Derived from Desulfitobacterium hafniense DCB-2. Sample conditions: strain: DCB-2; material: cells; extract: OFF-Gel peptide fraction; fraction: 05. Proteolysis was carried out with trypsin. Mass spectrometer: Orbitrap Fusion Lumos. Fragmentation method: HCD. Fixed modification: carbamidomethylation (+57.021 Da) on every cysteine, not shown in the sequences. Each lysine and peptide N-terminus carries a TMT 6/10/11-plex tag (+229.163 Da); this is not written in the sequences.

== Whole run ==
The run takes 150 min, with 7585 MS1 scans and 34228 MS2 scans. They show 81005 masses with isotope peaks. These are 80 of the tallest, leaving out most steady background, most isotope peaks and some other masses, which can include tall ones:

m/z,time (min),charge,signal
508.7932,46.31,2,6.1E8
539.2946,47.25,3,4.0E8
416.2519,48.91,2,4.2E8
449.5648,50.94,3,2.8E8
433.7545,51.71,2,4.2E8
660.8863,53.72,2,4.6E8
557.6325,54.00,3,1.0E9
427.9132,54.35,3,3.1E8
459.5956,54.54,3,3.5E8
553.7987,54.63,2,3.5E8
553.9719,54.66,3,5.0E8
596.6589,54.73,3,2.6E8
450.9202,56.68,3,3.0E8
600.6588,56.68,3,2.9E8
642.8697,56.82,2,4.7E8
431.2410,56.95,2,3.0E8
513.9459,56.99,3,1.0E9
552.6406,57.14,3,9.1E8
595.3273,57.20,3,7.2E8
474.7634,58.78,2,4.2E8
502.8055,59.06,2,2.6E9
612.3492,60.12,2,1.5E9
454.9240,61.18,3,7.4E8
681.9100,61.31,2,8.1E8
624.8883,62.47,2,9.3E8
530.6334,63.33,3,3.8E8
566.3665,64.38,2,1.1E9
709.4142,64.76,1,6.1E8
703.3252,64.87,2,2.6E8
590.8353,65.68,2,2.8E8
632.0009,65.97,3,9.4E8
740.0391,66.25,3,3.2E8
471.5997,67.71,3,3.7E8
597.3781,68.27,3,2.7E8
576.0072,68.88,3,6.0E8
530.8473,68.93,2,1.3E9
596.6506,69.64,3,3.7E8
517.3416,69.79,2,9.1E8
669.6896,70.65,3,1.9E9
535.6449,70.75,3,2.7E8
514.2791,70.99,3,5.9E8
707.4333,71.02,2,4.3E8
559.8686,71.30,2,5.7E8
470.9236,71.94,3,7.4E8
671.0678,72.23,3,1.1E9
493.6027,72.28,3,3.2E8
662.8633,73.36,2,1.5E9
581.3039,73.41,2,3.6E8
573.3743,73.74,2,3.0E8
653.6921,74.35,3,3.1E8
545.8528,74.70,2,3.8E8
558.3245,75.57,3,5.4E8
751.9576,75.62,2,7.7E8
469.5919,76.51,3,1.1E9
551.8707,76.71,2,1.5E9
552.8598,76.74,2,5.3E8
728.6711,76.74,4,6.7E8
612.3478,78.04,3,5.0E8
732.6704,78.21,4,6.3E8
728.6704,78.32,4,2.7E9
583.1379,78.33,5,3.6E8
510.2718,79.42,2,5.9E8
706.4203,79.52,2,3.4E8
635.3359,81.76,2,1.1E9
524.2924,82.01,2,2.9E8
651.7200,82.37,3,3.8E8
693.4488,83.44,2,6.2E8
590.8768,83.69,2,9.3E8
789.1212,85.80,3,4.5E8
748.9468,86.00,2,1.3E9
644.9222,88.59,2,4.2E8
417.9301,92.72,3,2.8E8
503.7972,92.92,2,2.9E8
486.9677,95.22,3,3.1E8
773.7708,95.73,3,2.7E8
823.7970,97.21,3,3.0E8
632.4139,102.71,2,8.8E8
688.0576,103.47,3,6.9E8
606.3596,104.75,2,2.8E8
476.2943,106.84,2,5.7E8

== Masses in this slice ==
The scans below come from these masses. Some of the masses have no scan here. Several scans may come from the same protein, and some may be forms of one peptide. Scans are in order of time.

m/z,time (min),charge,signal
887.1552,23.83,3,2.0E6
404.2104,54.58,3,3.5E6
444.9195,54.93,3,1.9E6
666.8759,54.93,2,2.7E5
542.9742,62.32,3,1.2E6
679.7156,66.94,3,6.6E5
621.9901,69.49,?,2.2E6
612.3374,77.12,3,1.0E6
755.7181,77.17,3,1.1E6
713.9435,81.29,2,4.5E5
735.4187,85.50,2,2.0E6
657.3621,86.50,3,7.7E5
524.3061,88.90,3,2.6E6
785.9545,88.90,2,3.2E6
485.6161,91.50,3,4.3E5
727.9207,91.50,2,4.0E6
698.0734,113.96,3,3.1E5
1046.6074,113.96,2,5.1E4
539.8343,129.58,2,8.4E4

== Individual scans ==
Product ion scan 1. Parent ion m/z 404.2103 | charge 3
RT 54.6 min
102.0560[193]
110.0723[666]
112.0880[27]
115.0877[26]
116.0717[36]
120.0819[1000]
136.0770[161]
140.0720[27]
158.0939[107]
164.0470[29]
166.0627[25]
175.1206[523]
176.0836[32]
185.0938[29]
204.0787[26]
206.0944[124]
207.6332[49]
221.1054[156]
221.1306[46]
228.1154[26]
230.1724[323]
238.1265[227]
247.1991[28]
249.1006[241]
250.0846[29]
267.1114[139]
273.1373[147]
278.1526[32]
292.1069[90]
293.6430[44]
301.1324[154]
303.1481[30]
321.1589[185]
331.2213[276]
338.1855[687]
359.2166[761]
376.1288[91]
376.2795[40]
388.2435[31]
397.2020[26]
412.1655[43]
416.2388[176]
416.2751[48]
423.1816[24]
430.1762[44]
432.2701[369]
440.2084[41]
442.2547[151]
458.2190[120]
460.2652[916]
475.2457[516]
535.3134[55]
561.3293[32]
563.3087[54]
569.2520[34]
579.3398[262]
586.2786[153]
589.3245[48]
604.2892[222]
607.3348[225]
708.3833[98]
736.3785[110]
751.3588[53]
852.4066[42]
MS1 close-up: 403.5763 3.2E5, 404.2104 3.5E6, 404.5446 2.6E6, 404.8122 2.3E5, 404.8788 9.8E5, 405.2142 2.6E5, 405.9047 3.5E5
Matched peaks:
m/z 175.1206: y1 +R
m/z 338.1855: y2 +Y
m/z 475.2457: y3 +H
m/z 238.1265: y3++
m/z 604.2892: y4 +E
m/z 751.3588: y5 +F
m/z 852.4066: y6 +T
m/z 359.2166: b1 +E
m/z 460.2652: b2 +T
m/z 607.3348: b3 +F
m/z 736.3785: b4 +E
m/z 158.0939: y1-NH3
m/z 321.1589: y2-NH3
m/z 458.2190: y3-NH3
m/z 586.2786: y4-H2O
m/z 293.6430: y4-H2O++
m/z 442.2547: b2-H2O
m/z 589.3245: b3-H2O
m/z 331.2213: a1
m/z 432.2701: a2
m/z 579.3398: a3
m/z 708.3833: a4
m/z 249.1006: internal EH-H2O
m/z 267.1114: internal EH
m/z 273.1373: internal HY-CO
m/z 301.1324: internal HY
m/z 412.1655: internal EHY-H2O
m/z 430.1762: internal EHY
m/z 102.0560: imm. E
m/z 110.0723: imm. H
m/z 112.0880: imm. R-NH3
m/z 120.0819: imm. F
m/z 136.0770: imm. Y
m/z 230.1724: whole tag
Top candidate: ETFEHYR (confident)
From: DNA-3-methyladenine glycosylase II (Dhaf_3244, B8G1L0)

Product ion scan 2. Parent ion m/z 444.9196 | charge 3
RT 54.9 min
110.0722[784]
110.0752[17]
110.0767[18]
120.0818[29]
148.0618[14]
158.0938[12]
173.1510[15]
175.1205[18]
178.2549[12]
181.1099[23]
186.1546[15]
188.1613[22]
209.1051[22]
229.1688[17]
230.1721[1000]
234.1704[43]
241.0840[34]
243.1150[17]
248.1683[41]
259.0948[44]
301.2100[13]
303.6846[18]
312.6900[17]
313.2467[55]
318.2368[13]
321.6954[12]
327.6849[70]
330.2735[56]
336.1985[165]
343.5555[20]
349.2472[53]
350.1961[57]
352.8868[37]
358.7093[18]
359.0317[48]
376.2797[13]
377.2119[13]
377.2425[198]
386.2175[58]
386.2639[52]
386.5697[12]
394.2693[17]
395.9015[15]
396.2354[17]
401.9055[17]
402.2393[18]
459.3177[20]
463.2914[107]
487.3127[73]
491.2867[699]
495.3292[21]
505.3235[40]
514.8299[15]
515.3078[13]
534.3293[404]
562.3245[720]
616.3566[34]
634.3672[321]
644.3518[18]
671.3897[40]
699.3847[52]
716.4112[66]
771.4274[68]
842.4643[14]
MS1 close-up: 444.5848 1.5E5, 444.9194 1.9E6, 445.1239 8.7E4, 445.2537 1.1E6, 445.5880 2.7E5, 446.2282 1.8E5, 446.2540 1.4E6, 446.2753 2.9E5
Matched peaks:
m/z 148.0618: y1 +E
m/z 634.3672: y3 +KE
m/z 771.4274: y4 +H
m/z 386.2175: y4++
m/z 842.4643: y5 +A
m/z 377.2425: b1 +F
m/z 491.2867: b2 +N
m/z 562.3245: b3 +A
m/z 699.3847: b4 +H
m/z 350.1961: b4++
m/z 259.0948: y2-H2O
m/z 616.3566: y3-H2O
m/z 377.2119: y4-H2O++
m/z 349.2472: a1
m/z 463.2914: a2
m/z 534.3293: a3
m/z 671.3897: a4
m/z 181.1099: internal AH-CO
m/z 209.1051: internal AH
m/z 459.3177: internal KE-CO
m/z 487.3127: internal KE
m/z 495.3292: internal HK
m/z 110.0722: imm. H
m/z 120.0818: imm. F
m/z 230.1721: whole tag
Top candidate: FNAHKEE (fairly confident)
From: Stage 0 sporulation protein A homolog (Dhaf_1367, B8G2A5)

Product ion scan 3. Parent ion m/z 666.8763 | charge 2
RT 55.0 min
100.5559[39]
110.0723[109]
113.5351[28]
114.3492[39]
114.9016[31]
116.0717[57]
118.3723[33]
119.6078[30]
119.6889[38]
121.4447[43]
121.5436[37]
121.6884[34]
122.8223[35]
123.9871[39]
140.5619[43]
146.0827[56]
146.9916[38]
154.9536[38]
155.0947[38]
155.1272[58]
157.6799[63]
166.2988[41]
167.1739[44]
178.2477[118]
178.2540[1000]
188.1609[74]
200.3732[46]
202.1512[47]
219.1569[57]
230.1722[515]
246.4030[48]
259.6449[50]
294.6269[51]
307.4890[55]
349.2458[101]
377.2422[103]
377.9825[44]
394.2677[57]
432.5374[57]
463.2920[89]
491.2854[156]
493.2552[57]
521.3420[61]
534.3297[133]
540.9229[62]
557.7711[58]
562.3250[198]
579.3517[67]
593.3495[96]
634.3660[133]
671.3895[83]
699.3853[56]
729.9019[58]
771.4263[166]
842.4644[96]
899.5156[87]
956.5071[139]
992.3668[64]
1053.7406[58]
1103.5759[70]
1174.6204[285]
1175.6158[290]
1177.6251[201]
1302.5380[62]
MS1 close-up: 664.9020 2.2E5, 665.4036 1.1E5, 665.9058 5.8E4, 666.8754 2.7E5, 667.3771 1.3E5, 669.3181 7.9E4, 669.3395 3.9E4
The same neutral mass as scan 2, in a different charge state and at about the same time. Shared peaks include scan 2's b1, b2, b3, b4, y3, y4 and y5.
Matched peaks:
m/z 634.3660: y3 +KEE
m/z 771.4263: y4 +H
m/z 842.4644: y5 +A
m/z 956.5071: y6 +N
m/z 377.2422: b1 +F
m/z 491.2854: b2 +N
m/z 562.3250: b3 +A
m/z 699.3853: b4 +H
m/z 593.3495: b6++ +KE
m/z 349.2458: a1
m/z 463.2920: a2
m/z 534.3297: a3
m/z 671.3895: a4
m/z 110.0723: imm. H
m/z 230.1722: whole tag
Top candidate: FNAHKEE (fairly confident)
From: Stage 0 sporulation protein A homolog (Dhaf_1367, B8G2A5)

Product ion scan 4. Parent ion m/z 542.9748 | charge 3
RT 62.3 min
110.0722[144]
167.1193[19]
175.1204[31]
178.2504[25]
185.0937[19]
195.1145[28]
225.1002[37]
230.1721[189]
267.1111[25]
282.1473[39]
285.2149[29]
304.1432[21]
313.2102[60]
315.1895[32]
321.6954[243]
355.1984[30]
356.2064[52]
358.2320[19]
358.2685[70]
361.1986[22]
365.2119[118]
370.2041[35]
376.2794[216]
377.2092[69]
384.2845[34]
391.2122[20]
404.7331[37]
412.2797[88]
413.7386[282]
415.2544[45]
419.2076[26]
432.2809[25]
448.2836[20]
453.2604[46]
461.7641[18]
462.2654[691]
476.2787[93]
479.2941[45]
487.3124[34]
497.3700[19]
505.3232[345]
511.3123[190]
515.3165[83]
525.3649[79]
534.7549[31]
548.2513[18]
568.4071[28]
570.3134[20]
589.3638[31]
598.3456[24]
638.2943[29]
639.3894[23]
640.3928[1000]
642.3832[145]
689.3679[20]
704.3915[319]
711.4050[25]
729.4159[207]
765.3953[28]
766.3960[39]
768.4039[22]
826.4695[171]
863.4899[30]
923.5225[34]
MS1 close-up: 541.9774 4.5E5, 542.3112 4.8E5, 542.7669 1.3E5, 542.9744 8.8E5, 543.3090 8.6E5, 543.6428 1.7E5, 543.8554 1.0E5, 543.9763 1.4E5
Matched peaks:
m/z 376.2794: y1 +K
m/z 505.3232: y2 +E
m/z 642.3832: y3 +H
m/z 321.6954: y3++
m/z 729.4159: y4 +S
m/z 365.2119: y4++
m/z 826.4695: y5 +P
m/z 413.7386: y5++
m/z 923.5225: y6 +P
m/z 462.2654: y6++
m/z 377.2092: b1 +M[Oxidation]
m/z 476.2787: b2 +V
m/z 589.3638: b3 +L
m/z 704.3915: b4 +D
m/z 358.2685: y1-H2O
m/z 487.3124: y2-H2O
m/z 711.4050: y4-H2O
m/z 356.2064: y4-H2O++
m/z 404.7331: y5-H2O++
m/z 453.2604: y6-H2O++
m/z 412.2797: b2-CH4SO
m/z 525.3649: b3-CH4SO
m/z 640.3928: b4-CH4SO
m/z 448.2836: a2
m/z 167.1193: internal PP-CO
m/z 185.0937: internal PS
m/z 195.1145: internal PP
m/z 225.1002: internal SH
m/z 267.1111: internal HE
m/z 282.1473: internal PPS
m/z 419.2076: internal PPSH
m/z 548.2513: internal PPSHE
m/z 110.0722: imm. H
m/z 230.1721: whole tag
Top candidate: M[Oxidation]VLDPPSHEK (confident)
From: Putative competence-damage inducible protein (cinA, B8G081)

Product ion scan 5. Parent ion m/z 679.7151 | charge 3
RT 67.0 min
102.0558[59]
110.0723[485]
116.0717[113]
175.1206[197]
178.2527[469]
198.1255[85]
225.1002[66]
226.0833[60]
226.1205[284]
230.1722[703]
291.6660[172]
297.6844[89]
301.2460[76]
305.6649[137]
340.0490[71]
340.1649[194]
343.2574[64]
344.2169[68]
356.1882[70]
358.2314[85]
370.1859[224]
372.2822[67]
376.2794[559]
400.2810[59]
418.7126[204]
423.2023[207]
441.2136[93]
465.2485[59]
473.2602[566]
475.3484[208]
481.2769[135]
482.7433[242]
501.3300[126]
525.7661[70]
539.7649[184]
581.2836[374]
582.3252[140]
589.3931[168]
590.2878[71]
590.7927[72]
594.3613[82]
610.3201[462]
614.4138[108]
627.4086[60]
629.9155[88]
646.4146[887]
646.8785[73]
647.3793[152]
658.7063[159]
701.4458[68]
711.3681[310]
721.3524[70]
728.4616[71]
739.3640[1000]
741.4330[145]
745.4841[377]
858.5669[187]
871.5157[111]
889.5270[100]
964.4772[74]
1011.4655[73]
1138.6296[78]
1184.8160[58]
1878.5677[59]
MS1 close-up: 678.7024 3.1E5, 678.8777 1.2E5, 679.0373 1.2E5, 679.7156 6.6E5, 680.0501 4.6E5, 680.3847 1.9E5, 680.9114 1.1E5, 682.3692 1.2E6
Matched peaks:
m/z 376.2794: y1 +K
m/z 475.3484: y2 +V
m/z 589.3931: y3 +N
m/z 646.4146: y4 +G
m/z 745.4841: y5 +V
m/z 858.5669: y6 +L
m/z 358.2314: b1 +Q
m/z 473.2602: b2 +D
m/z 610.3201: b3 +H
m/z 305.6649: b3++
m/z 739.3640: b4 +E
m/z 370.1859: b4++
m/z 418.7126: b5++ +P
m/z 964.4772: b6 +Q
m/z 482.7433: b6++
m/z 539.7649: b7++ +N
m/z 590.2878: b8++ +T
m/z 728.4616: y5-NH3
m/z 721.3524: b4-H2O
m/z 581.2836: b8-H2O++
m/z 582.3252: a3
m/z 711.3681: a4
m/z 198.1255: internal PQ-CO
m/z 226.1205: internal PQ
m/z 340.1649: internal PQN
m/z 441.2136: internal PQNT
m/z 102.0558: imm. E
m/z 110.0723: imm. H
m/z 230.1722: whole tag
m/z 590.7927: b8++ isotope
Top candidate: QDHEPQNTLVGNVK (confident)
From: Major facilitator superfamily MFS_1 (Dhaf_0299, B8G0U7)

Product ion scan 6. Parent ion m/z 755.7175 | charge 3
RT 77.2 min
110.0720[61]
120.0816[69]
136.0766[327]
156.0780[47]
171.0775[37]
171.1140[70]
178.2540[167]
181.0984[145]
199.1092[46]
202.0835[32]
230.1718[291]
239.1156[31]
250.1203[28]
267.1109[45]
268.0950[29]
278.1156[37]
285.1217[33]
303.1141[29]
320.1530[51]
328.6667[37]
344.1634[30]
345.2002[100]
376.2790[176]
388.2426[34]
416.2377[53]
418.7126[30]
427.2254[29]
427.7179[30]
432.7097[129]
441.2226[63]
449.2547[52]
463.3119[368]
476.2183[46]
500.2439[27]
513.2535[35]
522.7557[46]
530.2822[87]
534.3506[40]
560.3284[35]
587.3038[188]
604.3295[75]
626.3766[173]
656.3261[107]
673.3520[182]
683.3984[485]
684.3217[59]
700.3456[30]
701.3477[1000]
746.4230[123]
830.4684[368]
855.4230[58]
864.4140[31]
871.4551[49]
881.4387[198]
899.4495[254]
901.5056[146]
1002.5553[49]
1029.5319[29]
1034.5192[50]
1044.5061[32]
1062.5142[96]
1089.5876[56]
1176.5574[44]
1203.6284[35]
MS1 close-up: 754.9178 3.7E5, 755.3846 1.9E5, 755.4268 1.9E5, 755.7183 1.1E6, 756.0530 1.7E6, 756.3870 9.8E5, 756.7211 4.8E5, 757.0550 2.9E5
Matched peaks:
m/z 376.2790: y1 +K
m/z 463.3119: y2 +S
m/z 626.3766: y3 +Y
m/z 683.3984: y4 +G
m/z 830.4684: y5 +F
m/z 901.5056: y6 +A
m/z 1002.5553: y7 +T
m/z 1089.5876: y8 +S
m/z 1203.6284: y9 +N
m/z 345.2002: b1 +D
m/z 416.2377: b2 +A
m/z 530.2822: b3 +N
m/z 587.3038: b4 +G
m/z 701.3477: b5 +N
m/z 899.4495: b7 +PT
m/z 1062.5142: b8 +Y
m/z 1176.5574: b9 +N
m/z 513.2535: b3-NH3
m/z 684.3217: b5-NH3
m/z 881.4387: b7-H2O
m/z 1044.5061: b8-H2O
m/z 388.2426: a2
m/z 673.3520: a5
m/z 871.4551: a7
m/z 1034.5192: a8
m/z 171.1140: internal PT-CO
m/z 181.0984: internal PT-H2O
m/z 199.1092: internal PT
m/z 202.0835: internal NS
m/z 250.1203: internal YN-CO
m/z 278.1156: internal YN
m/z 476.2183: internal NPTY
m/z 120.0816: imm. F
m/z 136.0766: imm. Y
m/z 230.1718: whole tag
Top candidate: DANGNPTYNSTAFGYSK (confident)
From: Glycoside hydrolase family 18 (Dhaf_4489, B8FWJ2)

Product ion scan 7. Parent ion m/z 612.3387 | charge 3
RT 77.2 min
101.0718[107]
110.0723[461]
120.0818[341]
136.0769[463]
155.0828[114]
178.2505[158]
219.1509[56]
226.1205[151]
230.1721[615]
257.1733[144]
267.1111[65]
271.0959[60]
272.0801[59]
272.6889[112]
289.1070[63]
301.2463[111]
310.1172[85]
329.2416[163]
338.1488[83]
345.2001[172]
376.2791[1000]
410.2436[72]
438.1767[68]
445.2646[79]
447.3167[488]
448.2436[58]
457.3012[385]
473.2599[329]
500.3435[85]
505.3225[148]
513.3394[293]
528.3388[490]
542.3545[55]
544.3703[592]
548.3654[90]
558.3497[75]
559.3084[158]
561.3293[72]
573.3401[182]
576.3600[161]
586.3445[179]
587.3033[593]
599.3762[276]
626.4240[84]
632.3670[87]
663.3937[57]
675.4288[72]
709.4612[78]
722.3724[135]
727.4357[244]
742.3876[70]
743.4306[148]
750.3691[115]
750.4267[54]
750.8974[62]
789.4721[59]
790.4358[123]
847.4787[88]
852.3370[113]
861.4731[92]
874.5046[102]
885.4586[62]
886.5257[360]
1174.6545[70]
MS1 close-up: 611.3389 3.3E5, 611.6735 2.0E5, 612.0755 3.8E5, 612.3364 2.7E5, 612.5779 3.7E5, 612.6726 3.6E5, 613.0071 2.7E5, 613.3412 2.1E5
Matched peaks:
m/z 376.2791: y1 +K
m/z 513.3394: y2 +H
m/z 257.1733: y2++
m/z 626.4240: y3 +I
m/z 345.2001: b1 +D
m/z 473.2599: b2 +Q
m/z 586.3445: b3 +I
m/z 709.4612: y4-CH4SO
m/z 885.4586: b6-CH4SO
m/z 445.2646: a2
m/z 558.3497: a3
m/z 101.0718: imm. Q
m/z 110.0723: imm. H
m/z 230.1721: whole tag
Top candidate: DQIM[Oxidation]ESLM[Oxidation]IHK (confident)
From: Oligopeptide/dipeptide ABC transporter, ATPase subunit (Dhaf_0456, B8G200)

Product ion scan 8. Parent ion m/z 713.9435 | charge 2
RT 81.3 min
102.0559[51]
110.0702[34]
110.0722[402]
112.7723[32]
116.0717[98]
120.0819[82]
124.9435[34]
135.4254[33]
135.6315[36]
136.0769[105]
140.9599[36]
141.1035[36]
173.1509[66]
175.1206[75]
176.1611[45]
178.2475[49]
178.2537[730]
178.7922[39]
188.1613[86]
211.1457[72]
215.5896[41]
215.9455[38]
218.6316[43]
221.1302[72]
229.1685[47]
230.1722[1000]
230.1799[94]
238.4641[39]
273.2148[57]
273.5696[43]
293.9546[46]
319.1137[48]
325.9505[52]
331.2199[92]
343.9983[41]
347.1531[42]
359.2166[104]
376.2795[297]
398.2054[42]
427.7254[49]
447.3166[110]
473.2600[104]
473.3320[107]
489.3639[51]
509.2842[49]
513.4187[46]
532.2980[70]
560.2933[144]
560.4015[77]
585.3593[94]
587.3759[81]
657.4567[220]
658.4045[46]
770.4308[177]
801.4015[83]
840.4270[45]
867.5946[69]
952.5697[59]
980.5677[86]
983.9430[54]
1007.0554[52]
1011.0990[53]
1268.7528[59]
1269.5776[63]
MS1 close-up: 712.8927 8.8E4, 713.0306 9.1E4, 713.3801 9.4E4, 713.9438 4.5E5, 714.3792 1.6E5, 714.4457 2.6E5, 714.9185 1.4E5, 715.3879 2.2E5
Matched peaks:
m/z 376.2795: y1 +K
m/z 447.3166: y2 +A
m/z 560.4015: y3 +I
m/z 657.4567: y4 +P
m/z 867.5946: y6 +PL
m/z 359.2166: b1 +E
m/z 473.2600: b2 +N
m/z 560.2933: b3 +S
m/z 770.4308: b5 +PL
m/z 980.5677: b7 +PI
m/z 331.2199: a1
m/z 532.2980: a3
m/z 952.5697: a7
m/z 102.0559: imm. E
m/z 230.1722: whole tag
Top candidate: ENSPLPIAK (confident)
From: Ferripyochelin binding protein (Fbp) (Dhaf_1343, B8G281)

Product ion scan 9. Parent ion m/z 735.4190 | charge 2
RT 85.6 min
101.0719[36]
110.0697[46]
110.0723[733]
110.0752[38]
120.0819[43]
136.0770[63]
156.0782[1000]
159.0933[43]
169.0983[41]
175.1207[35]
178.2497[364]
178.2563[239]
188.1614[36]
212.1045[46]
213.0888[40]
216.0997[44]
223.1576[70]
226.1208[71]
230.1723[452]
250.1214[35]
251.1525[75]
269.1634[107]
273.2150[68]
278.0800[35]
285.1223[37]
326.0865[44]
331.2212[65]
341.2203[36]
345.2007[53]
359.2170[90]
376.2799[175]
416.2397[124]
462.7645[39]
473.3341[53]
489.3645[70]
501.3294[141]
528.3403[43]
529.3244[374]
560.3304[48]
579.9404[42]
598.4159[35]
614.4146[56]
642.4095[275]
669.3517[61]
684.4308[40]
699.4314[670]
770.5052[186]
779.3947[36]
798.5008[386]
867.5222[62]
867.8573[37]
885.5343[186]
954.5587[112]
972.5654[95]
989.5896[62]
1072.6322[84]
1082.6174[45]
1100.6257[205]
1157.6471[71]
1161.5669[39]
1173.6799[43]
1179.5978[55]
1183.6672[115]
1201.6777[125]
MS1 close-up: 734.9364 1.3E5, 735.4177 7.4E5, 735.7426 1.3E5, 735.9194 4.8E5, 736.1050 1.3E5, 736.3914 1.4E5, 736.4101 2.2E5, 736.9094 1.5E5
Matched peaks:
m/z 156.0782: y1 +H
m/z 269.1634: y2 +L
m/z 359.2170: b1 +E
m/z 416.2397: b2 +G
m/z 529.3244: b3 +L
m/z 642.4095: b4 +L
m/z 699.4314: b5 +G
m/z 798.5008: b6 +V
m/z 885.5343: b7 +S
m/z 972.5654: b8 +S
m/z 1100.6257: b9 +Q
m/z 1201.6777: b10 +T
m/z 251.1525: y2-H2O
m/z 867.5222: b7-H2O
m/z 954.5587: b8-H2O
m/z 1082.6174: b9-H2O
m/z 1183.6672: b10-H2O
m/z 331.2212: a1
m/z 501.3294: a3
m/z 614.4146: a4
m/z 770.5052: a6
m/z 1072.6322: a9
m/z 1173.6799: a10
m/z 216.0997: internal SQ
m/z 341.2203: internal GLLG
m/z 101.0719: imm. Q
m/z 110.0723: imm. H
m/z 230.1723: whole tag
Top candidate: EGLLGVSSQTLH (confident)
From: Putative competence-damage inducible protein (cinA, B8G081)

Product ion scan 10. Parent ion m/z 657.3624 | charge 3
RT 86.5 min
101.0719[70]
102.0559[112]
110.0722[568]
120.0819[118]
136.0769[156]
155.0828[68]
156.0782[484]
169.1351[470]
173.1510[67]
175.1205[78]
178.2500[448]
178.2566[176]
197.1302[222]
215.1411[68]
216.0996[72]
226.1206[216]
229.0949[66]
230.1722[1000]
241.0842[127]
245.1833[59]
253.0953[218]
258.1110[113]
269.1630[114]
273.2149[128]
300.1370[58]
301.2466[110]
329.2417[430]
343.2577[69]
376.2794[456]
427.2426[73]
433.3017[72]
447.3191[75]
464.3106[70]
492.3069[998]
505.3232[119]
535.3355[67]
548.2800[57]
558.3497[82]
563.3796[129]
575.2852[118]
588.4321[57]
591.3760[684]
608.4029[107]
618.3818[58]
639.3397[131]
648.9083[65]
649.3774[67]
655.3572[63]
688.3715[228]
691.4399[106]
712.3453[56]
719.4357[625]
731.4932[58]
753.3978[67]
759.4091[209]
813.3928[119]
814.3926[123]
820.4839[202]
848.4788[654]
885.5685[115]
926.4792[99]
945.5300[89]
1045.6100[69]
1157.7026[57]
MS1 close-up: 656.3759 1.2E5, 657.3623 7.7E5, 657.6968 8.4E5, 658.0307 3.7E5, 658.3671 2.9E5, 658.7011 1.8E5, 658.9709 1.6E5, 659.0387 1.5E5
Matched peaks:
m/z 156.0782: y1 +H
m/z 269.1630: y2 +I
m/z 712.3453: y6
m/z 813.3928: y7 +T
m/z 926.4792: y8 +L
m/z 329.2417: b1 +V
m/z 492.3069: b2 +Y
m/z 591.3760: b3 +V
m/z 719.4357: b4 +Q
m/z 848.4788: b5 +E
m/z 945.5300: b6 +P
m/z 301.2466: a1
m/z 464.3106: a2
m/z 563.3796: a3
m/z 691.4399: a4
m/z 820.4839: a5
m/z 169.1351: internal PV-CO
m/z 197.1302: internal PV
m/z 215.1411: internal LT
m/z 216.0996: internal TN
m/z 229.0949: internal NN
m/z 258.1110: internal QE
m/z 101.0719: imm. Q
m/z 102.0559: imm. E
m/z 110.0722: imm. H
m/z 136.0769: imm. Y
m/z 230.1722: whole tag
m/z 814.3926: y7 isotope
Top candidate: VYVQEPVLTNNNTIH (confident)
From: 4Fe-4S ferredoxin iron-sulfur binding domain protein (Dhaf_2122, B8FS20)

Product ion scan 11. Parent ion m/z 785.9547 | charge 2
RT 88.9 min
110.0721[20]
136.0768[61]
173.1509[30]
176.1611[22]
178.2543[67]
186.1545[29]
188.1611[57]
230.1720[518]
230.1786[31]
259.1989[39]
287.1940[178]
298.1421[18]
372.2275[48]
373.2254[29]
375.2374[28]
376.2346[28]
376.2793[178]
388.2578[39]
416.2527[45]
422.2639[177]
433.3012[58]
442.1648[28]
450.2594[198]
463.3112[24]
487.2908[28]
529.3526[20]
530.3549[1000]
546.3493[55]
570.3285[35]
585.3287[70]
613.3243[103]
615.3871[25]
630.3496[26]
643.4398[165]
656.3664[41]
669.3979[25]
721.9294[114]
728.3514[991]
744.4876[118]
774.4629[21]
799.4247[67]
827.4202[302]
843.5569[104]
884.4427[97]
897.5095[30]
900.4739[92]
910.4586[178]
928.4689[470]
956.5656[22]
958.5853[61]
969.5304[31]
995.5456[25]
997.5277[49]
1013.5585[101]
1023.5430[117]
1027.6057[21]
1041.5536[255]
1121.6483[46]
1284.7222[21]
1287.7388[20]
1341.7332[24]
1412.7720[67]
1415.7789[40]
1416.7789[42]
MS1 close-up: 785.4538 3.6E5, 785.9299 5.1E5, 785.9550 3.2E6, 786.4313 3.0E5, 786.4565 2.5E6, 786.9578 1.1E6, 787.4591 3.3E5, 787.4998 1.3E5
Matched peaks:
m/z 376.2793: y1 +K
m/z 433.3012: y2 +G
m/z 530.3549: y3 +P
m/z 643.4398: y4 +L
m/z 744.4876: y5 +T
m/z 843.5569: y6 +V
m/z 958.5853: y7 +D
m/z 1121.6483: y8 +Y
m/z 1284.7222: y9 +Y
m/z 287.1940: b1 +G
m/z 450.2594: b2 +Y
m/z 613.3243: b3 +Y
m/z 728.3514: b4 +D
m/z 827.4202: b5 +V
m/z 928.4689: b6 +T
m/z 1041.5536: b7 +L
m/z 910.4586: b6-H2O
m/z 1023.5430: b7-H2O
m/z 259.1989: a1
m/z 422.2639: a2
m/z 585.3287: a3
m/z 799.4247: a5
m/z 900.4739: a6
m/z 1013.5585: a7
m/z 442.1648: internal YYD
m/z 136.0768: imm. Y
m/z 230.1720: whole tag
Top candidate: GYYDVTLPGK (confident)
From: Nitrite and sulphite reductase 4Fe-4S region (Dhaf_0868, B8FX45)

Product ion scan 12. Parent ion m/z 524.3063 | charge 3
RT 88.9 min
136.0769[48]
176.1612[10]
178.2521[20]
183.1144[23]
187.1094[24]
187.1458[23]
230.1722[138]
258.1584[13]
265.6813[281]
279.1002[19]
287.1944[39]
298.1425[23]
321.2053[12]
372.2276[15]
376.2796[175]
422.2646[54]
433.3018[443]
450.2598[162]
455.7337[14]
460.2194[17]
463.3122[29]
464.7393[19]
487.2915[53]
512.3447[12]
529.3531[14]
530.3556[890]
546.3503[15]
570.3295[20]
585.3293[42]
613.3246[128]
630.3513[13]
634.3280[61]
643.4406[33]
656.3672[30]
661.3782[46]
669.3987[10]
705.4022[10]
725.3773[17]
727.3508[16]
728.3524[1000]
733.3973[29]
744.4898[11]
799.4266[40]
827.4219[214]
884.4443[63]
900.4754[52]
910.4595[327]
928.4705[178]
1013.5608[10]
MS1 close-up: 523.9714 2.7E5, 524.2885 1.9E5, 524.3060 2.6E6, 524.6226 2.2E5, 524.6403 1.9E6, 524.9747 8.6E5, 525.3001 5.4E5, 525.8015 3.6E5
The same neutral mass as scan 11, in a different charge state and at about the same time. The peaks in common include scan 11's b4, b5, b6, y1, y2, y3, y4 and y5.
Matched peaks:
m/z 376.2796: y1 +K
m/z 433.3018: y2 +G
m/z 530.3556: y3 +P
m/z 265.6813: y3++
m/z 643.4406: y4 +L
m/z 744.4898: y5 +T
m/z 287.1944: b1 +G
m/z 450.2598: b2 +Y
m/z 613.3246: b3 +Y
m/z 728.3524: b4 +D
m/z 827.4219: b5 +V
m/z 928.4705: b6 +T
m/z 512.3447: y3-H2O
m/z 910.4595: b6-H2O
m/z 422.2646: a2
m/z 585.3293: a3
m/z 799.4266: a5
m/z 900.4754: a6
m/z 279.1002: internal YD
m/z 136.0769: imm. Y
m/z 230.1722: whole tag
Top candidate: GYYDVTLPGK (confident)
From: Nitrite and sulphite reductase 4Fe-4S region (Dhaf_0868, B8FX45)

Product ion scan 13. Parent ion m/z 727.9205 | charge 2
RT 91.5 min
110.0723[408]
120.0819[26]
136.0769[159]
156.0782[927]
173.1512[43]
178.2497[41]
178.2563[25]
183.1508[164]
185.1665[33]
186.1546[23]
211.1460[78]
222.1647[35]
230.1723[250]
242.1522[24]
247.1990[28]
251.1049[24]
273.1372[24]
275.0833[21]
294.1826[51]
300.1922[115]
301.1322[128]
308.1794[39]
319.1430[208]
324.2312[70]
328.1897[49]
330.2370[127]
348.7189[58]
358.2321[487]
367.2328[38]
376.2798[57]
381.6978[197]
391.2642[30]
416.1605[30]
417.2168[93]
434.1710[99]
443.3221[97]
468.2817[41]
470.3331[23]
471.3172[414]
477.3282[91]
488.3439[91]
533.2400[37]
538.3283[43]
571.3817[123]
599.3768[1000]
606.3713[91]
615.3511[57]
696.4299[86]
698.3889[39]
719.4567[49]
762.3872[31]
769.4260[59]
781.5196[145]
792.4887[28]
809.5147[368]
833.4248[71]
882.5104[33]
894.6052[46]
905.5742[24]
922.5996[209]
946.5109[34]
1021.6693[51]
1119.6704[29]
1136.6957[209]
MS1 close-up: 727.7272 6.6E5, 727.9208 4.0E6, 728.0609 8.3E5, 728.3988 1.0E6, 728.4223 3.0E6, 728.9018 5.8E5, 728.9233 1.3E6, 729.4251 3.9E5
Matched peaks:
m/z 156.0782: y1 +H
m/z 319.1430: y2 +Y
m/z 434.1710: y3 +D
m/z 533.2400: y4 +V
m/z 358.2321: b1 +Q
m/z 471.3172: b2 +I
m/z 599.3768: b3 +Q
m/z 696.4299: b4 +P
m/z 809.5147: b5 +I
m/z 922.5996: b6 +L
m/z 1021.6693: b7 +V
m/z 1136.6957: b8 +D
m/z 301.1322: y2-H2O
m/z 416.1605: y3-H2O
m/z 792.4887: b5-NH3
m/z 905.5742: b6-NH3
m/z 1119.6704: b8-NH3
m/z 330.2370: a1
m/z 443.3221: a2
m/z 571.3817: a3
m/z 781.5196: a5
m/z 894.6052: a6
m/z 183.1508: internal PI-CO
m/z 211.1460: internal PI
m/z 242.1522: internal IQ
m/z 324.2312: internal PIL
m/z 328.1897: internal LVD
m/z 538.3283: internal PILVD
m/z 110.0723: imm. H
m/z 136.0769: imm. Y
m/z 230.1723: whole tag
Top candidate: QIQPILVDYH (confident)
From: Dipicolinic acid synthetase, B subunit (Dhaf_3661, B8FQZ1)

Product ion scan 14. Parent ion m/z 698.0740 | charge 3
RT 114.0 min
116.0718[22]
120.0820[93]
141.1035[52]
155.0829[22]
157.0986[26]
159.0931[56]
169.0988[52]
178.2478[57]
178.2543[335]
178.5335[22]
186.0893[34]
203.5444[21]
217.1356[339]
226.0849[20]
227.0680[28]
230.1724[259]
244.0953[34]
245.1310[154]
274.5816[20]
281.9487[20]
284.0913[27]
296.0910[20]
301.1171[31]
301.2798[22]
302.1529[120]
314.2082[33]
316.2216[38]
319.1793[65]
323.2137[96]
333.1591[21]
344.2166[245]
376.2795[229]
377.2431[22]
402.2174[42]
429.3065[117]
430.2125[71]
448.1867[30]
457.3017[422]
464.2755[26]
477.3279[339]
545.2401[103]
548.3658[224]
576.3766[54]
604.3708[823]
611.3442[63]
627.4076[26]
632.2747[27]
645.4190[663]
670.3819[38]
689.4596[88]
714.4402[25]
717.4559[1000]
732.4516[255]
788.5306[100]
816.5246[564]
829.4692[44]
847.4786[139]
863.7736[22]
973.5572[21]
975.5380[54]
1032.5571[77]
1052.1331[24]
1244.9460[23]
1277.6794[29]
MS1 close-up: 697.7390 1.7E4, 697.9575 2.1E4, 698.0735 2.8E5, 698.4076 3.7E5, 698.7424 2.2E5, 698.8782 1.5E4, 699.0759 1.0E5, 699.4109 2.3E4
Matched peaks:
m/z 376.2795: y1 +K
m/z 477.3279: y2 +T
m/z 548.3658: y3 +A
m/z 645.4190: y4 +P
m/z 323.2137: y4++
m/z 732.4516: y5 +S
m/z 847.4786: y6 +D
m/z 975.5380: y7 +Q
m/z 1032.5571: y8 +G
m/z 344.2166: b1 +N
m/z 457.3017: b2 +I
m/z 604.3708: b3 +F
m/z 717.4559: b4 +L
m/z 816.5246: b5 +V
m/z 627.4076: y4-H2O
m/z 314.2082: y4-H2O++
m/z 714.4402: y5-H2O
m/z 829.4692: y6-H2O
m/z 316.2216: a1
m/z 429.3065: a2
m/z 576.3766: a3
m/z 689.4596: a4
m/z 788.5306: a5
m/z 141.1035: internal PA-CO
m/z 169.0988: internal PA
m/z 186.0893: internal GQ
m/z 217.1356: internal PF-CO
m/z 244.0953: internal QD
m/z 245.1310: internal PF
m/z 301.1171: internal GQD
m/z 302.1529: internal PFG
m/z 333.1591: internal FGQ
m/z 430.2125: internal PFGQ
m/z 448.1867: internal FGQD
m/z 545.2401: internal PFGQD
m/z 632.2747: internal PFGQDS
m/z 120.0820: imm. F
m/z 230.1724: whole tag
Top candidate: NIFLVPFGQDSPATK (confident)
From: Dipicolinic acid synthetase, B subunit (Dhaf_3661, B8FQZ1)

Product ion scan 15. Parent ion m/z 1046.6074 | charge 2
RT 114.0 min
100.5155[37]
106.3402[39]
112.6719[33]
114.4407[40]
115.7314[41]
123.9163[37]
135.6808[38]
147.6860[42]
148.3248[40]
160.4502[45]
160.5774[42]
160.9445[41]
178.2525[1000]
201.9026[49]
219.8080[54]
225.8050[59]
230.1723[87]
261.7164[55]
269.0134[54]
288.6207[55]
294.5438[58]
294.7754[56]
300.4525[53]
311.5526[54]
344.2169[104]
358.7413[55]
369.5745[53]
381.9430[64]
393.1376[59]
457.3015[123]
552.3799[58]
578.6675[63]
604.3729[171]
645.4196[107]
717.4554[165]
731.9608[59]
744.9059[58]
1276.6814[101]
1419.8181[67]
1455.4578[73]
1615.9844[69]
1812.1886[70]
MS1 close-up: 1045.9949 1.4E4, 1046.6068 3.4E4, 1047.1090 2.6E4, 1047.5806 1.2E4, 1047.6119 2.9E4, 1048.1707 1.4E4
The same neutral mass as scan 14, in a different charge state and at about the same time. The peaks in common include that scan's b1, b2, b3, b4 and y4.
Matched peaks:
m/z 645.4196: y4
m/z 1276.6814: y10
m/z 344.2169: b1 +N
m/z 457.3015: b2 +I
m/z 604.3729: b3 +F
m/z 717.4554: b4 +L
m/z 230.1723: whole tag
Top candidate: NIFLVPFGQDSPATK (fairly confident)
From: Dipicolinic acid synthetase, B subunit (Dhaf_3661, B8FQZ1)

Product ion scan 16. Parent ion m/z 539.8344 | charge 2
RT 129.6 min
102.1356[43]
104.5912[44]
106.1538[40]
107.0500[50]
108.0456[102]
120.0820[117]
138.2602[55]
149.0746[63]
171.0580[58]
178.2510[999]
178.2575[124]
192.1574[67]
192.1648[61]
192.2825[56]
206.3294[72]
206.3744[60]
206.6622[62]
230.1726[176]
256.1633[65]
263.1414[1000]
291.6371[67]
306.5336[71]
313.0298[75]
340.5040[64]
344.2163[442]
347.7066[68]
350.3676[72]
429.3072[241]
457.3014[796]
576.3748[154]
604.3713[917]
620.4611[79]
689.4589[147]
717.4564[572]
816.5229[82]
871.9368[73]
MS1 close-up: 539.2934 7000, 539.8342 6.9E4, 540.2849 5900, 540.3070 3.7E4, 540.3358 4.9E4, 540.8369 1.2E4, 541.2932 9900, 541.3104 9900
Relative to scan 14, the neutral mass is about 1013.55 Da lighter. Recurring here: scan 14's b1, b2, b3, b4 and b5.
Matched peaks:
m/z 263.1414: y2 +PF
m/z 344.2163: b1 +N
m/z 457.3014: b2 +I
m/z 604.3713: b3 +F
m/z 717.4564: b4 +L
m/z 816.5229: b5 +V
m/z 429.3072: a2
m/z 576.3748: a3
m/z 689.4589: a4
m/z 120.0820: imm. F
m/z 230.1726: whole tag
Top candidate: NIFLVPF (fairly confident)
From: Dipicolinic acid synthetase, B subunit (Dhaf_3661, B8FQZ1)

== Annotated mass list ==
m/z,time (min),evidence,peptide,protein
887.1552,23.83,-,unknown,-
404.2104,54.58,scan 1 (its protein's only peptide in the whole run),ETFEHYR,DNA-3-methyladenine glycosylase II (B8G1L0) (rests on one peptide)
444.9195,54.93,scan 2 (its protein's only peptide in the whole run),FNAHKEE,Stage 0 sporulation protein A homolog (B8G2A5) (rests on one peptide)
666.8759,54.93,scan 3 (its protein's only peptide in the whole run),FNAHKEE,Stage 0 sporulation protein A homolog (B8G2A5) (rests on one peptide)
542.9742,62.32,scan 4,M[Oxidation]VLDPPSHEK,cinA
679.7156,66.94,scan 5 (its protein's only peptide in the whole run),QDHEPQNTLVGNVK,Major facilitator superfamily MFS_1 (B8G0U7) (rests on one peptide)
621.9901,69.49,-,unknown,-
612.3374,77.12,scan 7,DQIM[Oxidation]ESLM[Oxidation]IHK,"Oligopeptide/dipeptide ABC transporter, ATPase subunit (B8G200)"
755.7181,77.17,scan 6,DANGNPTYNSTAFGYSK,Glycoside hydrolase family 18 (B8FWJ2)
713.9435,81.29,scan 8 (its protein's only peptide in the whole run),ENSPLPIAK,Ferripyochelin binding protein (Fbp) (B8G281) (rests on one peptide)
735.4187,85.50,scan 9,EGLLGVSSQTLH,cinA
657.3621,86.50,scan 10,VYVQEPVLTNNNTIH,4Fe-4S ferredoxin iron-sulfur binding domain protein (B8FS20)
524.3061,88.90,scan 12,GYYDVTLPGK,Nitrite and sulphite reductase 4Fe-4S region (B8FX45)
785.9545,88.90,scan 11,GYYDVTLPGK,Nitrite and sulphite reductase 4Fe-4S region (B8FX45)
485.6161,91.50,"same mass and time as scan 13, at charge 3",QIQPILVDYH,"Dipicolinic acid synthetase, B subunit (B8FQZ1)"
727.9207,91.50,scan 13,QIQPILVDYH,"Dipicolinic acid synthetase, B subunit (B8FQZ1)"
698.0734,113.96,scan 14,NIFLVPFGQDSPATK,"Dipicolinic acid synthetase, B subunit (B8FQZ1)"
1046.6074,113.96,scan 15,NIFLVPFGQDSPATK,"Dipicolinic acid synthetase, B subunit (B8FQZ1)"
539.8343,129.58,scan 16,NIFLVPF,"Dipicolinic acid synthetase, B subunit (B8FQZ1)"

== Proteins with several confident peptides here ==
- Scans 4 and 9: 2 peptides of Putative competence-damage inducible protein (cinA, B8G081). These scans cover residues 89-98 and 311-322 of its 415 residues.
- Scans 13, 14, 15 and 16: 3 peptides of Dipicolinic acid synthetase, B subunit (Dhaf_3661, B8FQZ1). These scans cover residues 149-163 and 186-195 of its 195 residues.